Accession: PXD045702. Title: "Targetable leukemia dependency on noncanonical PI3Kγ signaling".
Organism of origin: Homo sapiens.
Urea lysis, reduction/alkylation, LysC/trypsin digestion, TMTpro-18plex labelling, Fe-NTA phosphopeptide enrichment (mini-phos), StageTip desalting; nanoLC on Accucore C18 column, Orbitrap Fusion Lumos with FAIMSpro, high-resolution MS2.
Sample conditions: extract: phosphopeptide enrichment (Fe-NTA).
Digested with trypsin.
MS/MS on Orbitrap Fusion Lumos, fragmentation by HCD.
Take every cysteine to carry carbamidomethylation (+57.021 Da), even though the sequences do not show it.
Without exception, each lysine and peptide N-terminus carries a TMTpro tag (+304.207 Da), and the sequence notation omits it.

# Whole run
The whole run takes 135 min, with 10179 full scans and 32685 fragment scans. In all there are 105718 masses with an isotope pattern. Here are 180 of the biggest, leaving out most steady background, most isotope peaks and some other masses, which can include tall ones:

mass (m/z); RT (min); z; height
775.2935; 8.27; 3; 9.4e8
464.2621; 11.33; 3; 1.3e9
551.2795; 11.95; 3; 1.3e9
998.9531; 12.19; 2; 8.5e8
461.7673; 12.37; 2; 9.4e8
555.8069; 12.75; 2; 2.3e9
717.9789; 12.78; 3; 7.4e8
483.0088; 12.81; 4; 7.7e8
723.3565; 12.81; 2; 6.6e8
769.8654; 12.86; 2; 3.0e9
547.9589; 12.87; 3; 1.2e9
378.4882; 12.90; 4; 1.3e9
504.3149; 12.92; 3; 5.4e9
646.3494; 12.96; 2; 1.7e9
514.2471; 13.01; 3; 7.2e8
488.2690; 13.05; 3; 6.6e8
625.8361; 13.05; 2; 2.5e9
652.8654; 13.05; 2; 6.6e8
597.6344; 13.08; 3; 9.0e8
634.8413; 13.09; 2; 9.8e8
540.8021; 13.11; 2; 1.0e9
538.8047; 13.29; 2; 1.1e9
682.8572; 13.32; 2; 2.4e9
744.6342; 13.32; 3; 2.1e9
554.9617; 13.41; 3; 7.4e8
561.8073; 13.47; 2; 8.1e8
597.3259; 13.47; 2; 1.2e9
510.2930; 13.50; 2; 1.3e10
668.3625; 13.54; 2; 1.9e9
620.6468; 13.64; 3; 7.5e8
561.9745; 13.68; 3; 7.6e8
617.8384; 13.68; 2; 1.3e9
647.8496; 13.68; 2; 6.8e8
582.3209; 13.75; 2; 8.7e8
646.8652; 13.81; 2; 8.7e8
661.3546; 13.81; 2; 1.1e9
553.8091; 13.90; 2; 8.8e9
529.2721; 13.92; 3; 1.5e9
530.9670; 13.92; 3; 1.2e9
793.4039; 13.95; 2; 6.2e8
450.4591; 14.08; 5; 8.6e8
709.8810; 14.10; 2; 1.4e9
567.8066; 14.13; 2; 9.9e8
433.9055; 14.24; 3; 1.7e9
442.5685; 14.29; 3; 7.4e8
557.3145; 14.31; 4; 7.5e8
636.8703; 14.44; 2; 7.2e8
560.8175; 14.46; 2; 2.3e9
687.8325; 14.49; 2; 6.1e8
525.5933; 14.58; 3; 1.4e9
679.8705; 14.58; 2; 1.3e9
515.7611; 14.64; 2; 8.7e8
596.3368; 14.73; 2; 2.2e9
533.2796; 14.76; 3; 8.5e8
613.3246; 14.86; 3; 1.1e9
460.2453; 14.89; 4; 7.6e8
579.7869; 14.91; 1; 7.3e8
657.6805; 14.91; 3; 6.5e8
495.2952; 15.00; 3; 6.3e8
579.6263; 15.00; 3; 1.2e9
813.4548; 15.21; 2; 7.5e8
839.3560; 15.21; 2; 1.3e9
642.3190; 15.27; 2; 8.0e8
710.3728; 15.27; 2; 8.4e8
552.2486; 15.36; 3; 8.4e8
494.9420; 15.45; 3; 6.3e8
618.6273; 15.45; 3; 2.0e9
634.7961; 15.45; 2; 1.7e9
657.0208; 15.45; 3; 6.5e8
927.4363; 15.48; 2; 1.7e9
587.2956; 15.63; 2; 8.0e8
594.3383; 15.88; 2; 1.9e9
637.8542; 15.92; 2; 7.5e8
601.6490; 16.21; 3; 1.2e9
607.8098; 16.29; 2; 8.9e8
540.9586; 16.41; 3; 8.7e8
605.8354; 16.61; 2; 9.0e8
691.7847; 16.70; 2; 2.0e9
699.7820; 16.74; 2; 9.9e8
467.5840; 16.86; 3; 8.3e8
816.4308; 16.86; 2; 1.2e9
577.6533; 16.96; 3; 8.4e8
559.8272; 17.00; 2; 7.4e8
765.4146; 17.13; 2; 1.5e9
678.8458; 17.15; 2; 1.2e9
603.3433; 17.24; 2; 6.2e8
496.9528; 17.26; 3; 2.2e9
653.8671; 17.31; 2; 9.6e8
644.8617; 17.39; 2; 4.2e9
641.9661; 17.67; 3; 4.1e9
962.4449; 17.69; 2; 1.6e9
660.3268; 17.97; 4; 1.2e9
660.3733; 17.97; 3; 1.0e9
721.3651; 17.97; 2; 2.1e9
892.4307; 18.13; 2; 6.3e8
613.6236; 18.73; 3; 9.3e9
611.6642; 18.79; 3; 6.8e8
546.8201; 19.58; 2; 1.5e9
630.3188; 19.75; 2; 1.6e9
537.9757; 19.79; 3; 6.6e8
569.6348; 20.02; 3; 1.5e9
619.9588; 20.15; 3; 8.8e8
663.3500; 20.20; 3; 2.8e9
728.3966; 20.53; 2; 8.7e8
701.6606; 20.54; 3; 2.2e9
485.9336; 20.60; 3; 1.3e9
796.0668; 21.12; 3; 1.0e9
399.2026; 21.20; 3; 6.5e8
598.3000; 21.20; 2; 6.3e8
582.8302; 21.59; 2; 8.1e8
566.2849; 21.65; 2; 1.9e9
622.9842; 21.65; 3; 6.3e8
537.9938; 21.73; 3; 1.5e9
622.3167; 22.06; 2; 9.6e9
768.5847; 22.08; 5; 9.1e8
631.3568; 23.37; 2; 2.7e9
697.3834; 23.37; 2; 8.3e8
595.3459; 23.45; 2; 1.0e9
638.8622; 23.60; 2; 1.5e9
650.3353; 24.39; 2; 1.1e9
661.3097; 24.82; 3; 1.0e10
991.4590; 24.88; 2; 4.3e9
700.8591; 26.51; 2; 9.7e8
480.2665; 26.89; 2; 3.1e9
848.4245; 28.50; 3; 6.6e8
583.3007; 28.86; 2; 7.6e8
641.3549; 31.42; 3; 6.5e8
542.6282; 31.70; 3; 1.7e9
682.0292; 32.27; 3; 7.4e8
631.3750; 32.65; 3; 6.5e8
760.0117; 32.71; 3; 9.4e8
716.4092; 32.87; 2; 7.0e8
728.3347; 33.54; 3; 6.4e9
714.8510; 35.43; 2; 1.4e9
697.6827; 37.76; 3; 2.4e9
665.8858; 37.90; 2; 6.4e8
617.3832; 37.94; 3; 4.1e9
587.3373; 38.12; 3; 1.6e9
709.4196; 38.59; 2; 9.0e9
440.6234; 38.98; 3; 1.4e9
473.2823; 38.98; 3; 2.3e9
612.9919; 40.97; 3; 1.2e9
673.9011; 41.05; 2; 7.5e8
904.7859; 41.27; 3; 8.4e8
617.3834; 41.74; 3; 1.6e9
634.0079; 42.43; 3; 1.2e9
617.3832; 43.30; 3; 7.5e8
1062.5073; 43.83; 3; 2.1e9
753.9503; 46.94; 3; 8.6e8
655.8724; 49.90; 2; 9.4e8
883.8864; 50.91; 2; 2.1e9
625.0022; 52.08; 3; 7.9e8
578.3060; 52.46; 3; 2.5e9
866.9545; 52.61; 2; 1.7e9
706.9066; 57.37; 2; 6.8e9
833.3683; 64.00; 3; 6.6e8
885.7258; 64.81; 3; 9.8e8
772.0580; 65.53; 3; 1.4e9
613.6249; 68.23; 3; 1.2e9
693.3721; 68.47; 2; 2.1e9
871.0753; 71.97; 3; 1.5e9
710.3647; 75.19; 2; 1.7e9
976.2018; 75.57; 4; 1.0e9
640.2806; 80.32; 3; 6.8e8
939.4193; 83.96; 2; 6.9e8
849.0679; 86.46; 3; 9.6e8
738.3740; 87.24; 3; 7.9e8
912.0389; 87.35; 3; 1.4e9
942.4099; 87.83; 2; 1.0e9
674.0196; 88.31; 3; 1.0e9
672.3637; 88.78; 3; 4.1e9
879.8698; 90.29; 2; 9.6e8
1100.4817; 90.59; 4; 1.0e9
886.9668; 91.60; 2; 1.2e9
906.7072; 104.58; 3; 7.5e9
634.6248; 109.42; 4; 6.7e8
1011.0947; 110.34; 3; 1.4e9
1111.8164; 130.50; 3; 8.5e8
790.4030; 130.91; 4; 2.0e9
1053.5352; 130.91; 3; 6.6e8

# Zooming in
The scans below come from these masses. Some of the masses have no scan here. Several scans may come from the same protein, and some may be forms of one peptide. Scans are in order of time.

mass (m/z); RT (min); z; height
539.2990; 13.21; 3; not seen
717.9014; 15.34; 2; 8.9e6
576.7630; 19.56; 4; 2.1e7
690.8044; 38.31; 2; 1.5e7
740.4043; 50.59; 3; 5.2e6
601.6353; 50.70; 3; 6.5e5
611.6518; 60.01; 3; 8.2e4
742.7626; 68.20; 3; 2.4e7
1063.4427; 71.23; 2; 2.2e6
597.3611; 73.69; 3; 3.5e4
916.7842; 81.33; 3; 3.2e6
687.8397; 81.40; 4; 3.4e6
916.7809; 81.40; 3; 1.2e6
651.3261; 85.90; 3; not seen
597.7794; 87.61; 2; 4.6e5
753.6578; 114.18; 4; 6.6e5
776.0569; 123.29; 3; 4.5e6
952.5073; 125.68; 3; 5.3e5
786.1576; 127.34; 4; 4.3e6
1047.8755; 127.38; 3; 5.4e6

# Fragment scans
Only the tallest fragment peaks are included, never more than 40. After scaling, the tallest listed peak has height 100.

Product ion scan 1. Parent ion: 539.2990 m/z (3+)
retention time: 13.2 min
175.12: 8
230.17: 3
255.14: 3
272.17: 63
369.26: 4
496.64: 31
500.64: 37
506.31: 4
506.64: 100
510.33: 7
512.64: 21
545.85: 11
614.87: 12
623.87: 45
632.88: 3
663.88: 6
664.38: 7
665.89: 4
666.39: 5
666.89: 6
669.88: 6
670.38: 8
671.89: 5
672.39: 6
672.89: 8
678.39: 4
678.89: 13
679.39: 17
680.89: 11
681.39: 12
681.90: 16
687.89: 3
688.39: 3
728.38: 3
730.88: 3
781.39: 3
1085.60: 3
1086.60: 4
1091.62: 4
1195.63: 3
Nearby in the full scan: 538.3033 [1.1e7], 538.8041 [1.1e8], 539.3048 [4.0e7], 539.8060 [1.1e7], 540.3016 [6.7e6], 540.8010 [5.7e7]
Match: KGPQASS(+79.97)PR
Match confidence: 98%
From: RNA exonuclease 1 homolog (REXO1, Q8N1G1)
Peak labels:
175.12: 8 "y1"
230.17: 3 "n/a"
255.14: 3 "y2-NH3"
272.17: 63 "y2"
369.26: 4 "b1 2+"
496.64: 31 "n/a"
500.64: 37 "n/a"
506.31: 4 "n/a"
506.64: 100 "precursor-H3PO4 3+"
510.33: 7 "b4 2+"
512.64: 21 "n/a"
545.85: 11 "b5 2+"
614.87: 12 "n/a"
623.87: 45 "b7-H3PO4 2+"
632.88: 3 "n/a"
663.88: 6 "n/a"
664.38: 7 "n/a"
665.89: 4 "n/a"
666.39: 5 "n/a"
666.89: 6 "n/a"
669.88: 6 "n/a"
670.38: 8 "n/a"
671.89: 5 "n/a"
672.39: 6 "n/a"
672.89: 8 "n/a"
678.39: 4 "n/a"
678.89: 13 "n/a"
679.39: 17 "n/a"
680.89: 11 "n/a"
681.39: 12 "n/a"
681.90: 16 "n/a"
687.89: 3 "n/a"
688.39: 3 "n/a"
728.38: 3 "n/a"
730.88: 3 "n/a"
781.39: 3 "y8-H3PO4"
1085.60: 3 "n/a"
1086.60: 4 "n/a"
1091.62: 4 "n/a"
1195.63: 3 "n/a"

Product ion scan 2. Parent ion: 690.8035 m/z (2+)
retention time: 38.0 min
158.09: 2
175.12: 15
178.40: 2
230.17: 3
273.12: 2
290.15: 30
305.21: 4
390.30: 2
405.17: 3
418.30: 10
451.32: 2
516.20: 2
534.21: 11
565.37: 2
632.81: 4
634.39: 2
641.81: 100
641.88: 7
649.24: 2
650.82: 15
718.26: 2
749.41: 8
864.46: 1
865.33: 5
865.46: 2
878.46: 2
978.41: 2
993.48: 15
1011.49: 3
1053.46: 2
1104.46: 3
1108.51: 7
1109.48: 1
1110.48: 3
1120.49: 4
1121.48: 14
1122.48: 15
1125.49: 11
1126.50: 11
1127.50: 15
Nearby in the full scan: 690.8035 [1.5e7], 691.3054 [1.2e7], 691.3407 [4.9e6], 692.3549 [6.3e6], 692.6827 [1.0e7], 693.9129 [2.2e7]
Match: LFS(+79.97)DEDDR
Match confidence: 99%
From: Protein lin-9 homolog (LIN9, Q5TKA1)
Peak labels:
158.09: 2 "y1-NH3"
175.12: 15 "y1"
178.40: 2 "n/a"
230.17: 3 "n/a"
273.12: 2 "y2-NH3"
290.15: 30 "y2"
305.21: 4 "whole tag"
390.30: 2 "a1"
405.17: 3 "y3"
418.30: 10 "b1"
451.32: 2 "n/a"
516.20: 2 "y4-H2O"
534.21: 11 "y4"
565.37: 2 "b2"
632.81: 4 "n/a"
634.39: 2 "b3-H3PO4"
641.81: 100 "precursor-H3PO4 2+"
641.88: 7 "n/a"
649.24: 2 "y5"
650.82: 15 "n/a"
718.26: 2 "y6-H3PO4"
749.41: 8 "b4-H3PO4"
864.46: 1 "n/a"
865.33: 5 "y7-H3PO4"
865.46: 2 "n/a"
878.46: 2 "b5-H3PO4"
978.41: 2 "n/a"
993.48: 15 "b6-H3PO4"
1011.49: 3 "n/a"
1053.46: 2 "n/a"
1104.46: 3 "n/a"
1108.51: 7 "b7-H3PO4"
1109.48: 1 "n/a"
1110.48: 3 "n/a"
1120.49: 4 "n/a"
1121.48: 14 "n/a"
1122.48: 15 "n/a"
1125.49: 11 "n/a"
1126.50: 11 "n/a"
1127.50: 15 "n/a"

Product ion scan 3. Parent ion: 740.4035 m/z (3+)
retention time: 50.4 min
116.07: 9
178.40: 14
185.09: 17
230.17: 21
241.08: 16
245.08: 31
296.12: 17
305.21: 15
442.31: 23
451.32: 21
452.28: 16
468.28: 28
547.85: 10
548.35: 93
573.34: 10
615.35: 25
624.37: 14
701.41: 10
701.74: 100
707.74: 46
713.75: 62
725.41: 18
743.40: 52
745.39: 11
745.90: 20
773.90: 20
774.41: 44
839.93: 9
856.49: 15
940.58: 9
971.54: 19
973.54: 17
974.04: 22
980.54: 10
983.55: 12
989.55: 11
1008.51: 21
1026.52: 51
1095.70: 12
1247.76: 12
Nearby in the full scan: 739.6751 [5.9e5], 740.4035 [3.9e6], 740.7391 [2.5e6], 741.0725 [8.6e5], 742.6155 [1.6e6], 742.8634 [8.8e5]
Match: FTATMST(+79.97)PDKK
Match confidence: 65%
Lower-ranked matches: FTATMS(+79.97)TPDKK (30%)
Positional isomers that this scan does not fully resolve.
From: Protein lin-9 homolog (LIN9, Q5TKA1)
Peak labels under the best match:
116.07: 9 "n/a"
178.40: 14 "n/a"
185.09: 17 "n/a"
230.17: 21 "n/a"
241.08: 16 "n/a"
245.08: 31 "n/a"
296.12: 17 "n/a"
305.21: 15 "whole tag"
442.31: 23 "y2 2+"
451.32: 21 "y1"
452.28: 16 "b1"
468.28: 28 "n/a"
547.85: 10 "n/a"
548.35: 93 "y4 2+"
573.34: 10 "n/a"
615.35: 25 "n/a"
624.37: 14 "b3"
701.41: 10 "n/a"
701.74: 100 "n/a"
707.74: 46 "precursor-H3PO4 3+"
713.75: 62 "n/a"
725.41: 18 "b4"
743.40: 52 "n/a"
745.39: 11 "n/a"
745.90: 20 "n/a"
773.90: 20 "n/a"
774.41: 44 "n/a"
839.93: 9 "n/a"
856.49: 15 "n/a"
940.58: 9 "n/a"
971.54: 19 "n/a"
973.54: 17 "n/a"
974.04: 22 "n/a"
980.54: 10 "n/a"
983.55: 12 "n/a"
989.55: 11 "n/a"
1008.51: 21 "n/a"
1026.52: 51 "b7-H3PO4"
1095.70: 12 "y4"
1247.76: 12 "n/a"

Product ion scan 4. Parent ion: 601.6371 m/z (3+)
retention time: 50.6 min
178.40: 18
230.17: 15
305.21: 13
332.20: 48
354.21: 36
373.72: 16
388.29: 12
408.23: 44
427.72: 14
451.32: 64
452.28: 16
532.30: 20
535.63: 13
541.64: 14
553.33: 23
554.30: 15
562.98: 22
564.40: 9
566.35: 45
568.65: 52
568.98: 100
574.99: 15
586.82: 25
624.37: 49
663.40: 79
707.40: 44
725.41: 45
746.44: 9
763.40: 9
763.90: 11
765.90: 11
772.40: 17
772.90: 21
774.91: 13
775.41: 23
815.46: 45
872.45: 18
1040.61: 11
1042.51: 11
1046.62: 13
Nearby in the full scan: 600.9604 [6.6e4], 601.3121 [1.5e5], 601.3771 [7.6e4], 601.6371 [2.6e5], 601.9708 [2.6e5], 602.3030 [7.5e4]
Match: FTATM(+15.99)ST(+79.97)PDK
Match confidence: 80%
Lower-ranked matches: FTATM(+15.99)S(+79.97)TPDK (20%)
Positional isomers that this scan does not fully resolve.
From: Protein lin-9 homolog (LIN9, Q5TKA1)
Peak labels under the best match:
178.40: 18 "n/a"
230.17: 15 "n/a"
305.21: 13 "whole tag"
332.20: 48 "y3 2+"
354.21: 36 "n/a"
373.72: 16 "y4-H3PO4 2+"
388.29: 12 "n/a"
408.23: 44 "n/a"
427.72: 14 "n/a"
451.32: 64 "y1"
452.28: 16 "b1"
532.30: 20 "n/a"
535.63: 13 "n/a"
541.64: 14 "n/a"
553.33: 23 "b2"
554.30: 15 "n/a"
562.98: 22 "n/a"
564.40: 9 "n/a"
566.35: 45 "y2"
568.65: 52 "n/a"
568.98: 100 "n/a"
574.99: 15 "n/a"
586.82: 25 "n/a"
624.37: 49 "b3"
663.40: 79 "y3"
707.40: 44 "b4-H2O"
725.41: 45 "b4"
746.44: 9 "y4-H3PO4"
763.40: 9 "n/a"
763.90: 11 "n/a"
765.90: 11 "n/a"
772.40: 17 "n/a"
772.90: 21 "n/a"
774.91: 13 "n/a"
775.41: 23 "n/a"
815.46: 45 "n/a"
872.45: 18 "b5"
1040.61: 11 "n/a"
1042.51: 11 "b7-H3PO4"
1046.62: 13 "n/a"

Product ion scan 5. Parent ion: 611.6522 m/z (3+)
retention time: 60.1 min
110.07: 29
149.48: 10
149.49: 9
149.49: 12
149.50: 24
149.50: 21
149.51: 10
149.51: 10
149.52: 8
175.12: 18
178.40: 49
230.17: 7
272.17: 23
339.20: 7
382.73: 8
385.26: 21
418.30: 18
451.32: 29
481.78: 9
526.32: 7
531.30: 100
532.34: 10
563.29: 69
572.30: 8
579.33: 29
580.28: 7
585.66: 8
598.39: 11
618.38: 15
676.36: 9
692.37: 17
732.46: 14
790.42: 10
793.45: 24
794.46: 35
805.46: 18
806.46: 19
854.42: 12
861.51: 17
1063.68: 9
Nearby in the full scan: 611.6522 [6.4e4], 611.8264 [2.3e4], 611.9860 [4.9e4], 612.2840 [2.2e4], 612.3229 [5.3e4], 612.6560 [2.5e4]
Match: NLCIHPEVT(+79.97)PLR
Match confidence: 75%
From: General transcription and DNA repair factor IIH helicase subunit XPD (ERCC2, P18074), if the peptide is right
Peak labels:
110.07: 29 "Imm-H"
149.48: 10 "n/a"
149.49: 9 "n/a"
149.49: 12 "n/a"
149.50: 24 "n/a"
149.50: 21 "n/a"
149.51: 10 "n/a"
149.51: 10 "n/a"
149.52: 8 "n/a"
175.12: 18 "y1"
178.40: 49 "n/a"
230.17: 7 "n/a"
272.17: 23 "n/a"
339.20: 7 "n/a"
382.73: 8 "n/a"
385.26: 21 "y3"
418.30: 18 "n/a"
451.32: 29 "n/a"
481.78: 9 "n/a"
526.32: 7 "n/a"
531.30: 100 "n/a"
532.34: 10 "b2"
563.29: 69 "n/a"
572.30: 8 "n/a"
579.33: 29 "n/a"
580.28: 7 "n/a"
585.66: 8 "n/a"
598.39: 11 "n/a"
618.38: 15 "n/a"
676.36: 9 "n/a"
692.37: 17 "b3"
732.46: 14 "n/a"
790.42: 10 "n/a"
793.45: 24 "y7-H3PO4"
794.46: 35 "n/a"
805.46: 18 "b4"
806.46: 19 "b4 isotope"
854.42: 12 "n/a"
861.51: 17 "n/a"
1063.68: 9 "n/a"

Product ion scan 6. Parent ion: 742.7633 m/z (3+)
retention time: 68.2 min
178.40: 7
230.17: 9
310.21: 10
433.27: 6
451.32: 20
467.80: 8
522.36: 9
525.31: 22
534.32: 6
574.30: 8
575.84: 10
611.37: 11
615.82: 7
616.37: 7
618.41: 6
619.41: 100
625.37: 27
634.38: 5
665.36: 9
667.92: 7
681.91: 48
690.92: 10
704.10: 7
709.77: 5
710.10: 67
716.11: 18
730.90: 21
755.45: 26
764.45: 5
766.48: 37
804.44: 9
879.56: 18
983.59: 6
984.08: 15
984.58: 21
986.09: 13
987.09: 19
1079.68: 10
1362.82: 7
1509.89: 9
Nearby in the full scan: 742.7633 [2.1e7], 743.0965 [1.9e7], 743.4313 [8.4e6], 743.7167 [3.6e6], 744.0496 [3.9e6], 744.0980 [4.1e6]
Match: QKS(+79.97)DTVLFPAK
Match confidence: 99%
From: Protein DBF4 homolog A (DBF4, Q9UBU7)
Peak labels:
178.40: 7 "n/a"
230.17: 9 "n/a"
310.21: 10 "y3 2+"
433.27: 6 "b1"
451.32: 20 "y1"
467.80: 8 "b3-H3PO4 2+"
522.36: 9 "y2"
525.31: 22 "b4-H3PO4 2+"
534.32: 6 "n/a"
574.30: 8 "b4 2+"
575.84: 10 "b5-H3PO4 2+"
611.37: 11 "n/a"
615.82: 7 "b5-H2O 2+"
616.37: 7 "n/a"
618.41: 6 "n/a"
619.41: 100 "y3"
625.37: 27 "b6-H3PO4 2+"
634.38: 5 "n/a"
665.36: 9 "b6-H2O 2+"
667.92: 7 "n/a"
681.91: 48 "b7-H3PO4 2+"
690.92: 10 "n/a"
704.10: 7 "n/a"
709.77: 5 "n/a"
710.10: 67 "precursor-H3PO4 3+"
716.11: 18 "n/a"
730.90: 21 "b7 2+"
755.45: 26 "b8-H3PO4 2+"
764.45: 5 "n/a"
766.48: 37 "y4"
804.44: 9 "b8 2+"
879.56: 18 "y5"
983.59: 6 "n/a"
984.08: 15 "n/a"
984.58: 21 "n/a"
986.09: 13 "n/a"
987.09: 19 "n/a"
1079.68: 10 "y7"
1362.82: 7 "b7-H3PO4"
1509.89: 9 "b8-H3PO4"

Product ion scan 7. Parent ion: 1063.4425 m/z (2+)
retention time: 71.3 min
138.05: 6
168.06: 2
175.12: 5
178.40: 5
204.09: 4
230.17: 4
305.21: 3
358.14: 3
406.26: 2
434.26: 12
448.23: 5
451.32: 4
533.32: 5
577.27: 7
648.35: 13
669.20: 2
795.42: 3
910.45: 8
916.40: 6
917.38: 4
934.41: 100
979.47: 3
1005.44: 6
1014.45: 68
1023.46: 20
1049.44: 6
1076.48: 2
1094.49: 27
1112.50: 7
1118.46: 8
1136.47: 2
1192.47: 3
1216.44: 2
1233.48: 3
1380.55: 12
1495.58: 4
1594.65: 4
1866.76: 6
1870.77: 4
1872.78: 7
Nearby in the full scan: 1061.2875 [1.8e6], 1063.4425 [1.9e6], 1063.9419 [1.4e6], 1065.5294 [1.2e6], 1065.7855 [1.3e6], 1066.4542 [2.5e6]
Match: EVDFDS(+79.97)DPMEECLR
Match confidence: 99%
From: RNA exonuclease 1 homolog (REXO1, Q8N1G1)
Peak labels:
138.05: 6 "n/a"
168.06: 2 "n/a"
175.12: 5 "y1"
178.40: 5 "n/a"
204.09: 4 "n/a"
230.17: 4 "n/a"
305.21: 3 "whole tag"
358.14: 3 "int PME"
406.26: 2 "a1"
434.26: 12 "b1"
448.23: 5 "y3"
451.32: 4 "n/a"
533.32: 5 "b2"
577.27: 7 "y4"
648.35: 13 "b3"
669.20: 2 "n/a"
795.42: 3 "b4"
910.45: 8 "b5"
916.40: 6 "y7-H2O"
917.38: 4 "y7-NH3"
934.41: 100 "y7"
979.47: 3 "b6-H3PO4"
1005.44: 6 "n/a"
1014.45: 68 "precursor-H3PO4 2+"
1023.46: 20 "n/a"
1049.44: 6 "y8"
1076.48: 2 "n/a"
1094.49: 27 "b7-H3PO4"
1112.50: 7 "n/a"
1118.46: 8 "y9-H3PO4"
1136.47: 2 "n/a"
1192.47: 3 "b7"
1216.44: 2 "y9"
1233.48: 3 "y10-H3PO4"
1380.55: 12 "y11-H3PO4"
1495.58: 4 "y12-H3PO4"
1594.65: 4 "y13-H3PO4"
1866.76: 6 "n/a"
1870.77: 4 "n/a"
1872.78: 7 "n/a"

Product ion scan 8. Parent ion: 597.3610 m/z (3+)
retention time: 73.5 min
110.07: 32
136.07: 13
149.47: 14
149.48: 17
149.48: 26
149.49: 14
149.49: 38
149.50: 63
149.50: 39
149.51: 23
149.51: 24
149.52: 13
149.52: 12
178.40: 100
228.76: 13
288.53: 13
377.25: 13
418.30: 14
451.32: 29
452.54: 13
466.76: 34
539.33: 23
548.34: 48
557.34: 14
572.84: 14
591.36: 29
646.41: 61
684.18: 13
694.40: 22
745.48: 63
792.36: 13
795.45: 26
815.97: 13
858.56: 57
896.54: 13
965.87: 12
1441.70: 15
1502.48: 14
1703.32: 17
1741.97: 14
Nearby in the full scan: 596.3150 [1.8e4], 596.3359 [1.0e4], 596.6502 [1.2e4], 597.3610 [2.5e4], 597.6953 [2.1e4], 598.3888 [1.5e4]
Match: LLDVIHTENK
Match confidence: 99%
From: Cyclin-dependent kinase 2 (CDK2, P24941)
Peak labels:
110.07: 32 "Imm-H"
136.07: 13 "n/a"
149.47: 14 "n/a"
149.48: 17 "n/a"
149.48: 26 "n/a"
149.49: 14 "n/a"
149.49: 38 "n/a"
149.50: 63 "n/a"
149.50: 39 "n/a"
149.51: 23 "n/a"
149.51: 24 "n/a"
149.52: 13 "n/a"
149.52: 12 "n/a"
178.40: 100 "n/a"
228.76: 13 "n/a"
288.53: 13 "n/a"
377.25: 13 "n/a"
418.30: 14 "b1"
451.32: 29 "y1"
452.54: 13 "n/a"
466.76: 34 "y5 2+"
539.33: 23 "n/a"
548.34: 48 "y2-NH3"
557.34: 14 "n/a"
572.84: 14 "y7 2+"
591.36: 29 "precursor-H2O 3+"
646.41: 61 "b3"
684.18: 13 "n/a"
694.40: 22 "y3"
745.48: 63 "b4"
792.36: 13 "n/a"
795.45: 26 "y4"
815.97: 13 "n/a"
858.56: 57 "b5"
896.54: 13 "n/a"
965.87: 12 "n/a"
1441.70: 15 "n/a"
1502.48: 14 "n/a"
1703.32: 17 "n/a"
1741.97: 14 "n/a"

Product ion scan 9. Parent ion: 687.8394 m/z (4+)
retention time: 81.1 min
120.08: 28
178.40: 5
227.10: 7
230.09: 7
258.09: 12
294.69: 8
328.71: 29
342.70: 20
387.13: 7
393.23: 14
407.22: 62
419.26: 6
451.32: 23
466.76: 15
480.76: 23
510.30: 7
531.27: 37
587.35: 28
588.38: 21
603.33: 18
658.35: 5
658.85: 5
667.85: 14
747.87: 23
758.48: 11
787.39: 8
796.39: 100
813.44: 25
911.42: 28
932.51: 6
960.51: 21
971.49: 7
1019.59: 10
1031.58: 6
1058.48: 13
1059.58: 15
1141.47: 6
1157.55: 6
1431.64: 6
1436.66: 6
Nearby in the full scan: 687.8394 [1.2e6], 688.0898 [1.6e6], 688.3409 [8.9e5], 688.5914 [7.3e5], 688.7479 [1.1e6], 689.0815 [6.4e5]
Match: NVS(+79.97)PEFVPCEGEGGFGLHK
Match confidence: 99%
From: Centrosomal protein of 152 kDa (CEP152, O94986)
Peak labels:
120.08: 28 "Imm-F"
178.40: 5 "n/a"
227.10: 7 "int PE"
230.09: 7 "int PC-CO"
258.09: 12 "int PC"
294.69: 8 "y2 2+"
328.71: 29 "n/a"
342.70: 20 "n/a"
387.13: 7 "int PCE"
393.23: 14 "n/a"
407.22: 62 "n/a"
419.26: 6 "b1"
451.32: 23 "y1"
466.76: 15 "n/a"
480.76: 23 "n/a"
510.30: 7 "y7 2+"
531.27: 37 "y12 3+"
587.35: 28 "b3-H3PO4"
588.38: 21 "y2"
603.33: 18 "y9 2+"
658.35: 5 "n/a"
658.85: 5 "y10-H2O 2+"
667.85: 14 "y10 2+"
747.87: 23 "y11 2+"
758.48: 11 "y4"
787.39: 8 "y12-H2O 2+"
796.39: 100 "y12 2+"
813.44: 25 "b5-H3PO4"
911.42: 28 "b5"
932.51: 6 "n/a"
960.51: 21 "b6-H3PO4"
971.49: 7 "n/a"
1019.59: 10 "y7"
1031.58: 6 "n/a"
1058.48: 13 "b6"
1059.58: 15 "b7-H3PO4"
1141.47: 6 "n/a"
1157.55: 6 "b7"
1431.64: 6 "n/a"
1436.66: 6 "n/a"

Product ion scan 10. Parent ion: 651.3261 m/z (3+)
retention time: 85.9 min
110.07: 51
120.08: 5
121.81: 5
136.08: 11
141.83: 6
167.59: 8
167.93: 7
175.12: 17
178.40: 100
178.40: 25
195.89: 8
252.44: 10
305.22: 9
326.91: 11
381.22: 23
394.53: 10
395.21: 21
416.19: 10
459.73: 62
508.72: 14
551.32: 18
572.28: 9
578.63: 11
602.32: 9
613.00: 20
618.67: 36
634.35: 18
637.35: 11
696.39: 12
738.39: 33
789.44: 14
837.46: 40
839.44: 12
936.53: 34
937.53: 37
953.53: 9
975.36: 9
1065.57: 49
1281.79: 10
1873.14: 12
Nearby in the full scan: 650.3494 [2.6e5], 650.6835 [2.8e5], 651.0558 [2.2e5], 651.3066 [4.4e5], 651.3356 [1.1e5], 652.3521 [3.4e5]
Match: T(+79.97)YTHEVVTLWYR
Match confidence: 80%
Lower-ranked matches: TYT(+79.97)HEVVTLWYR (15%)
Positional isomers that this scan does not fully resolve.
From: Cyclin-dependent kinase 2 (CDK2, P24941) (or a close relative)
Peak labels under the best match:
110.07: 51 "Imm-H"
120.08: 5 "n/a"
121.81: 5 "n/a"
136.08: 11 "Imm-Y"
141.83: 6 "n/a"
167.59: 8 "n/a"
167.93: 7 "n/a"
175.12: 17 "y1"
178.40: 100 "n/a"
178.40: 25 "n/a"
195.89: 8 "n/a"
252.44: 10 "n/a"
305.22: 9 "whole tag"
326.91: 11 "n/a"
381.22: 23 "n/a"
394.53: 10 "n/a"
395.21: 21 "b4-H3PO4 2+"
416.19: 10 "n/a"
459.73: 62 "b5-H3PO4 2+"
508.72: 14 "b5 2+"
551.32: 18 "b2-H3PO4"
572.28: 9 "n/a"
578.63: 11 "n/a"
602.32: 9 "n/a"
613.00: 20 "n/a"
618.67: 36 "precursor-H3PO4 3+"
634.35: 18 "n/a"
637.35: 11 "y4"
696.39: 12 "n/a"
738.39: 33 "y5"
789.44: 14 "n/a"
837.46: 40 "y6"
839.44: 12 "n/a"
936.53: 34 "y7"
937.53: 37 "y7 isotope"
953.53: 9 "n/a"
975.36: 9 "n/a"
1065.57: 49 "y8"
1281.79: 10 "n/a"
1873.14: 12 "n/a"

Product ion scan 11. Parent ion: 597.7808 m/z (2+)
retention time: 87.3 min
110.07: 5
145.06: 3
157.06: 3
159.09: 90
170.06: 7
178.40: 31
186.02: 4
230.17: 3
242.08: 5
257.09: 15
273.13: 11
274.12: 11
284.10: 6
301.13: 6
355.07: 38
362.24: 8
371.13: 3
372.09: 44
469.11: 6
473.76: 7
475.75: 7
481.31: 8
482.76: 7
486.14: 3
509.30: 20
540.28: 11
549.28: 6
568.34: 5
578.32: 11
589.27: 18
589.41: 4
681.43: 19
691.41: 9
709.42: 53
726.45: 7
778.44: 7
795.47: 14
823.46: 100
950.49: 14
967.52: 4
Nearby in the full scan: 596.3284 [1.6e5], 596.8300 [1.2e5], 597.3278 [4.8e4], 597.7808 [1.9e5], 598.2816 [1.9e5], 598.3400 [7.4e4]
Match: GFSLNWS(+79.97)
Match confidence: 99%
From: [F-actin]-monooxygenase MICAL3 (MICAL3, Q7RTP6)
Peak labels:
110.07: 5 "n/a"
145.06: 3 "n/a"
157.06: 3 "n/a"
159.09: 90 "Imm-W"
170.06: 7 "n/a"
178.40: 31 "n/a"
186.02: 4 "y1"
230.17: 3 "n/a"
242.08: 5 "n/a"
257.09: 15 "n/a"
273.13: 11 "int NW-CO"
274.12: 11 "y2-H3PO4"
284.10: 6 "n/a"
301.13: 6 "int NW"
355.07: 38 "n/a"
362.24: 8 "b1"
371.13: 3 "n/a"
372.09: 44 "y2"
469.11: 6 "y3-NH3"
473.76: 7 "n/a"
475.75: 7 "n/a"
481.31: 8 "a2"
482.76: 7 "n/a"
486.14: 3 "y3"
509.30: 20 "b2"
540.28: 11 "n/a"
549.28: 6 "n/a"
568.34: 5 "a3"
578.32: 11 "b3-H2O"
589.27: 18 "precursor-NH3 2+"
589.41: 4 "n/a"
681.43: 19 "a4"
691.41: 9 "b4-H2O"
709.42: 53 "b4"
726.45: 7 "n/a"
778.44: 7 "n/a"
795.47: 14 "a5"
823.46: 100 "b5"
950.49: 14 "n/a"
967.52: 4 "n/a"

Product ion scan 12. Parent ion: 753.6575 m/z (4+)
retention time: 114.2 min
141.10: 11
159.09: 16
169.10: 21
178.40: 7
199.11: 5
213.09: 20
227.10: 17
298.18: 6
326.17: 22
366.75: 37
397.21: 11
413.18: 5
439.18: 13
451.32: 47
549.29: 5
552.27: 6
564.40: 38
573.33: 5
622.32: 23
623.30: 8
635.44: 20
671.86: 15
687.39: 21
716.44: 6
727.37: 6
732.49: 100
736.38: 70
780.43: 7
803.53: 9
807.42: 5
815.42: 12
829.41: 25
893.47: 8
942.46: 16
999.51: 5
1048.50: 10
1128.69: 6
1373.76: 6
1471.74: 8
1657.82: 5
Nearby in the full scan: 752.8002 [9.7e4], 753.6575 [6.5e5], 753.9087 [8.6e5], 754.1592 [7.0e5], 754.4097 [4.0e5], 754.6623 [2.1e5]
Match: RSSVS(+79.97)TIQVEWPEPDLAPAIK
Match confidence: 40%
Lower-ranked matches: RSS(+79.97)VSTIQVEWPEPDLAPAIK (20%); RSSVST(+79.97)IQVEWPEPDLAPAIK (20%); RS(+79.97)SVSTIQVEWPEPDLAPAIK (15%)
Positional isomers that this scan does not fully resolve.
From: Claudin-23 (CLDN23, Q96B33)
Peak labels under the best match:
141.10: 11 "int AP-CO"
159.09: 16 "Imm-W"
169.10: 21 "int AP"
178.40: 7 "n/a"
199.11: 5 "int PE-CO"
213.09: 20 "int PD"
227.10: 17 "int PE"
298.18: 6 "n/a"
326.17: 22 "int PDL"
366.75: 37 "y4 2+"
397.21: 11 "int PDLA"
413.18: 5 "int EWP"
439.18: 13 "int PEPD"
451.32: 47 "y1"
549.29: 5 "b7-H2O 2+"
552.27: 6 "int PEPDL"
564.40: 38 "y2"
573.33: 5 "b8-H3PO4 2+"
622.32: 23 "b8 2+"
623.30: 8 "int PEPDLA"
635.44: 20 "y3"
671.86: 15 "b9 2+"
687.39: 21 "b10-H3PO4 2+"
716.44: 6 "b4-H2O"
727.37: 6 "b10-H2O 2+"
732.49: 100 "y4"
736.38: 70 "b10 2+"
780.43: 7 "b11-H3PO4 2+"
803.53: 9 "y5"
807.42: 5 "n/a"
815.42: 12 "n/a"
829.41: 25 "b11 2+"
893.47: 8 "b13-H3PO4 2+"
942.46: 16 "b13 2+"
999.51: 5 "b15-H3PO4 2+"
1048.50: 10 "b15 2+"
1128.69: 6 "y8"
1373.76: 6 "b10-H3PO4"
1471.74: 8 "b10"
1657.82: 5 "b11"

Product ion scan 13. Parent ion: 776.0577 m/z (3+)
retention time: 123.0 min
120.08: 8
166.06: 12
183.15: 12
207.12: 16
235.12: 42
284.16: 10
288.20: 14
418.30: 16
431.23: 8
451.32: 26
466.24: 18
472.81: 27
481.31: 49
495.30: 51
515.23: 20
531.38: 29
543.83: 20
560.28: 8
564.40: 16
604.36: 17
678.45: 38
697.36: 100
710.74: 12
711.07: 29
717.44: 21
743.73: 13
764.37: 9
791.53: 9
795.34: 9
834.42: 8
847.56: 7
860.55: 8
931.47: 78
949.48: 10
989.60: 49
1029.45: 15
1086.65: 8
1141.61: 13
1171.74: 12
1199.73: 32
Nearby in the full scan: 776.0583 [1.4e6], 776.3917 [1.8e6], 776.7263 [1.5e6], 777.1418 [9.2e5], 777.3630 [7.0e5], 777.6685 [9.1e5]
Match: LLFIS(+79.97)EPIPHPS(+79.97)NELR
Match confidence: 99%
From: Protein DBF4 homolog A (DBF4, Q9UBU7)
Peak labels:
120.08: 8 "Imm-F"
166.06: 12 "n/a"
183.15: 12 "n/a"
207.12: 16 "int PH-CO"
235.12: 42 "int PH"
284.16: 10 "n/a"
288.20: 14 "y2"
418.30: 16 "b1"
431.23: 8 "n/a"
451.32: 26 "n/a"
466.24: 18 "y8-H3PO4 2+"
472.81: 27 "n/a"
481.31: 49 "n/a"
495.30: 51 "n/a"
515.23: 20 "y8 2+"
531.38: 29 "b2"
543.83: 20 "n/a"
560.28: 8 "n/a"
564.40: 16 "n/a"
604.36: 17 "n/a"
678.45: 38 "b3"
697.36: 100 "y6-H3PO4"
710.74: 12 "n/a"
711.07: 29 "n/a"
717.44: 21 "n/a"
743.73: 13 "n/a"
764.37: 9 "n/a"
791.53: 9 "b4"
795.34: 9 "y6"
834.42: 8 "y7-H3PO4"
847.56: 7 "n/a"
860.55: 8 "b5-H3PO4"
931.47: 78 "y8-H3PO4"
949.48: 10 "n/a"
989.60: 49 "b6-H3PO4"
1029.45: 15 "y8"
1086.65: 8 "b7-H3PO4"
1141.61: 13 "y10-H3PO4"
1171.74: 12 "n/a"
1199.73: 32 "b8-H3PO4"

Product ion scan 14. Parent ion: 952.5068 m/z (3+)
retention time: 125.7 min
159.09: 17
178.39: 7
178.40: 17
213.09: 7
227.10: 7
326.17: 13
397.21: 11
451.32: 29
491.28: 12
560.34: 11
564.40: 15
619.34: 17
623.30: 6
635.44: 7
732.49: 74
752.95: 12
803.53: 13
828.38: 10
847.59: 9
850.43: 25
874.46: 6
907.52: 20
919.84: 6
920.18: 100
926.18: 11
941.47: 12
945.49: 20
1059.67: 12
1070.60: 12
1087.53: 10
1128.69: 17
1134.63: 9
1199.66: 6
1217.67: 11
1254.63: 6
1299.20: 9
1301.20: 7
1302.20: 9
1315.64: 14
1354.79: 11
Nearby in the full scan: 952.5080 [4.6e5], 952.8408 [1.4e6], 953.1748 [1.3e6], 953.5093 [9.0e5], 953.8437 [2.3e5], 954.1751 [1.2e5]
Match: SS(+79.97)VSTIQVEWPEPDLAPAIK
Match confidence: 45%
Lower-ranked matches: S(+79.97)SVSTIQVEWPEPDLAPAIK (35%); SSVS(+79.97)TIQVEWPEPDLAPAIK (15%)
Positional isomers that this scan does not fully resolve.
From: Claudin-23 (CLDN23, Q96B33)
Peak labels under the best match:
159.09: 17 "Imm-W"
178.39: 7 "n/a"
178.40: 17 "n/a"
213.09: 7 "int PD"
227.10: 7 "int PE"
326.17: 13 "int PDL"
397.21: 11 "int PDLA"
451.32: 29 "y1"
491.28: 12 "n/a"
560.34: 11 "b3-H3PO4"
564.40: 15 "y2"
619.34: 17 "n/a"
623.30: 6 "int PEPDLA"
635.44: 7 "y3"
732.49: 74 "y4"
752.95: 12 "n/a"
803.53: 13 "y5"
828.38: 10 "b5-H2O"
847.59: 9 "n/a"
850.43: 25 "n/a"
874.46: 6 "n/a"
907.52: 20 "n/a"
919.84: 6 "precursor-H3PO4 3+"
920.18: 100 "n/a"
926.18: 11 "n/a"
941.47: 12 "b6-H2O"
945.49: 20 "n/a"
1059.67: 12 "n/a"
1070.60: 12 "n/a"
1087.53: 10 "b7"
1128.69: 17 "y8"
1134.63: 9 "n/a"
1199.66: 6 "n/a"
1217.67: 11 "b9-H3PO4"
1254.63: 6 "n/a"
1299.20: 9 "n/a"
1301.20: 7 "n/a"
1302.20: 9 "n/a"
1315.64: 14 "b9"
1354.79: 11 "y10"

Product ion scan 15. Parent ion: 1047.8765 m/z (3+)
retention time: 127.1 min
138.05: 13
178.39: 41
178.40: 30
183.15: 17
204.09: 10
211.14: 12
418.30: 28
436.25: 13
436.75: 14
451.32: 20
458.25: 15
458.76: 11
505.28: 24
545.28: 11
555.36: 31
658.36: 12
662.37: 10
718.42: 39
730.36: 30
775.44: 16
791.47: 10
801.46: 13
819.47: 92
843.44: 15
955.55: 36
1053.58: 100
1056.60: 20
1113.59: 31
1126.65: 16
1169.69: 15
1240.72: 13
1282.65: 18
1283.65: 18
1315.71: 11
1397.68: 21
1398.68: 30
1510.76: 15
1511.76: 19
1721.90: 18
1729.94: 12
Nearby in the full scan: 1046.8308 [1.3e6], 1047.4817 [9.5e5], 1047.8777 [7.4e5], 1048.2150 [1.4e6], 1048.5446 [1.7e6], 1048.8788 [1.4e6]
Match: LHYTPPLQS(+79.97)PIIDNDPLLGQSPWR
Match confidence: 99%
From: Protein lin-9 homolog (LIN9, Q5TKA1)
Peak labels:
138.05: 13 "n/a"
178.39: 41 "n/a"
178.40: 30 "n/a"
183.15: 17 "int PL-CO"
204.09: 10 "n/a"
211.14: 12 "int PL"
418.30: 28 "b1"
436.25: 13 "int PPLQ"
436.75: 14 "n/a"
451.32: 20 "n/a"
458.25: 15 "y3"
458.76: 11 "b5 2+"
505.28: 24 "n/a"
545.28: 11 "y4"
555.36: 31 "b2"
658.36: 12 "n/a"
662.37: 10 "b9-H3PO4 2+"
718.42: 39 "b3"
730.36: 30 "y6"
775.44: 16 "n/a"
791.47: 10 "a4"
801.46: 13 "b4-H2O"
819.47: 92 "b4"
843.44: 15 "y7"
955.55: 36 "n/a"
1053.58: 100 "y9"
1056.60: 20 "n/a"
1113.59: 31 "n/a"
1126.65: 16 "b7"
1169.69: 15 "n/a"
1240.72: 13 "n/a"
1282.65: 18 "y11"
1283.65: 18 "y11 isotope"
1315.71: 11 "n/a"
1397.68: 21 "y12"
1398.68: 30 "y12 isotope"
1510.76: 15 "y13"
1511.76: 19 "y13 isotope"
1721.90: 18 "n/a"
1729.94: 12 "n/a"

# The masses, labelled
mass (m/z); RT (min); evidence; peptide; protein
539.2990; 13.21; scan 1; KGPQASS(+79.97)PR; REXO1
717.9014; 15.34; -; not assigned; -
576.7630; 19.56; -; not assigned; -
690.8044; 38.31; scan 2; LFS(+79.97)DEDDR; LIN9
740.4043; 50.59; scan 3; FTATMST(+79.97)PDKK (site uncertain); LIN9
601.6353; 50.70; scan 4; FTATM(+15.99)ST(+79.97)PDK (site uncertain); LIN9
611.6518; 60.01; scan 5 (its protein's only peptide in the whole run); NLCIHPEVT(+79.97)PLR (uncertain); ERCC2, if the peptide is right (rests on one peptide)
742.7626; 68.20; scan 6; QKS(+79.97)DTVLFPAK; DBF4
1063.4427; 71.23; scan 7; EVDFDS(+79.97)DPMEECLR; REXO1
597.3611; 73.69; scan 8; LLDVIHTENK; CDK2
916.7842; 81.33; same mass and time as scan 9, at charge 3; NVS(+79.97)PEFVPCEGEGGFGLHK; CEP152
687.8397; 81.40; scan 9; NVS(+79.97)PEFVPCEGEGGFGLHK; CEP152
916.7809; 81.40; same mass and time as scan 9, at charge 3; NVS(+79.97)PEFVPCEGEGGFGLHK; CEP152
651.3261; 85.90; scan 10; T(+79.97)YTHEVVTLWYR (site uncertain); CDK2 (or a close relative)
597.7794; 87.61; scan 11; GFSLNWS(+79.97); MICAL3
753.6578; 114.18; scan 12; RSSVS(+79.97)TIQVEWPEPDLAPAIK (site uncertain); CLDN23
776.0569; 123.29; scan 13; LLFIS(+79.97)EPIPHPS(+79.97)NELR; DBF4
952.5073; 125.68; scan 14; SS(+79.97)VSTIQVEWPEPDLAPAIK (site uncertain); CLDN23
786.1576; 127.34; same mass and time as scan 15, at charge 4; LHYTPPLQS(+79.97)PIIDNDPLLGQSPWR; LIN9
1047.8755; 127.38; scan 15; LHYTPPLQS(+79.97)PIIDNDPLLGQSPWR; LIN9

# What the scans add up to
- Scans 1 and 7: 2 peptides of RNA exonuclease 1 homolog (REXO1, Q8N1G1). These scans cover residues 416-424 and 605-618 of its 1221 residues.
- Scans 2, 3, 4 and 15: 4 peptides of Protein lin-9 homolog (LIN9, Q5TKA1). These scans cover residues 63-70, 90-100 and 301-324 of its 542 residues.
- Scans 6 and 13: 2 peptides of Protein DBF4 homolog A (DBF4, Q9UBU7). These scans cover residues 409-424 and 506-516 of its 674 residues.
- Scans 8 and 10: 2 peptides of Cyclin-dependent kinase 2 (CDK2, P24941). These scans cover residues 66-75 and 158-169 of its 298 residues. 1 of the peptides could also come from a close relative.
- Scans 12 and 14: 2 peptides of Claudin-23 (CLDN23, Q96B33). These scans cover residues 202-222 of its 292 residues.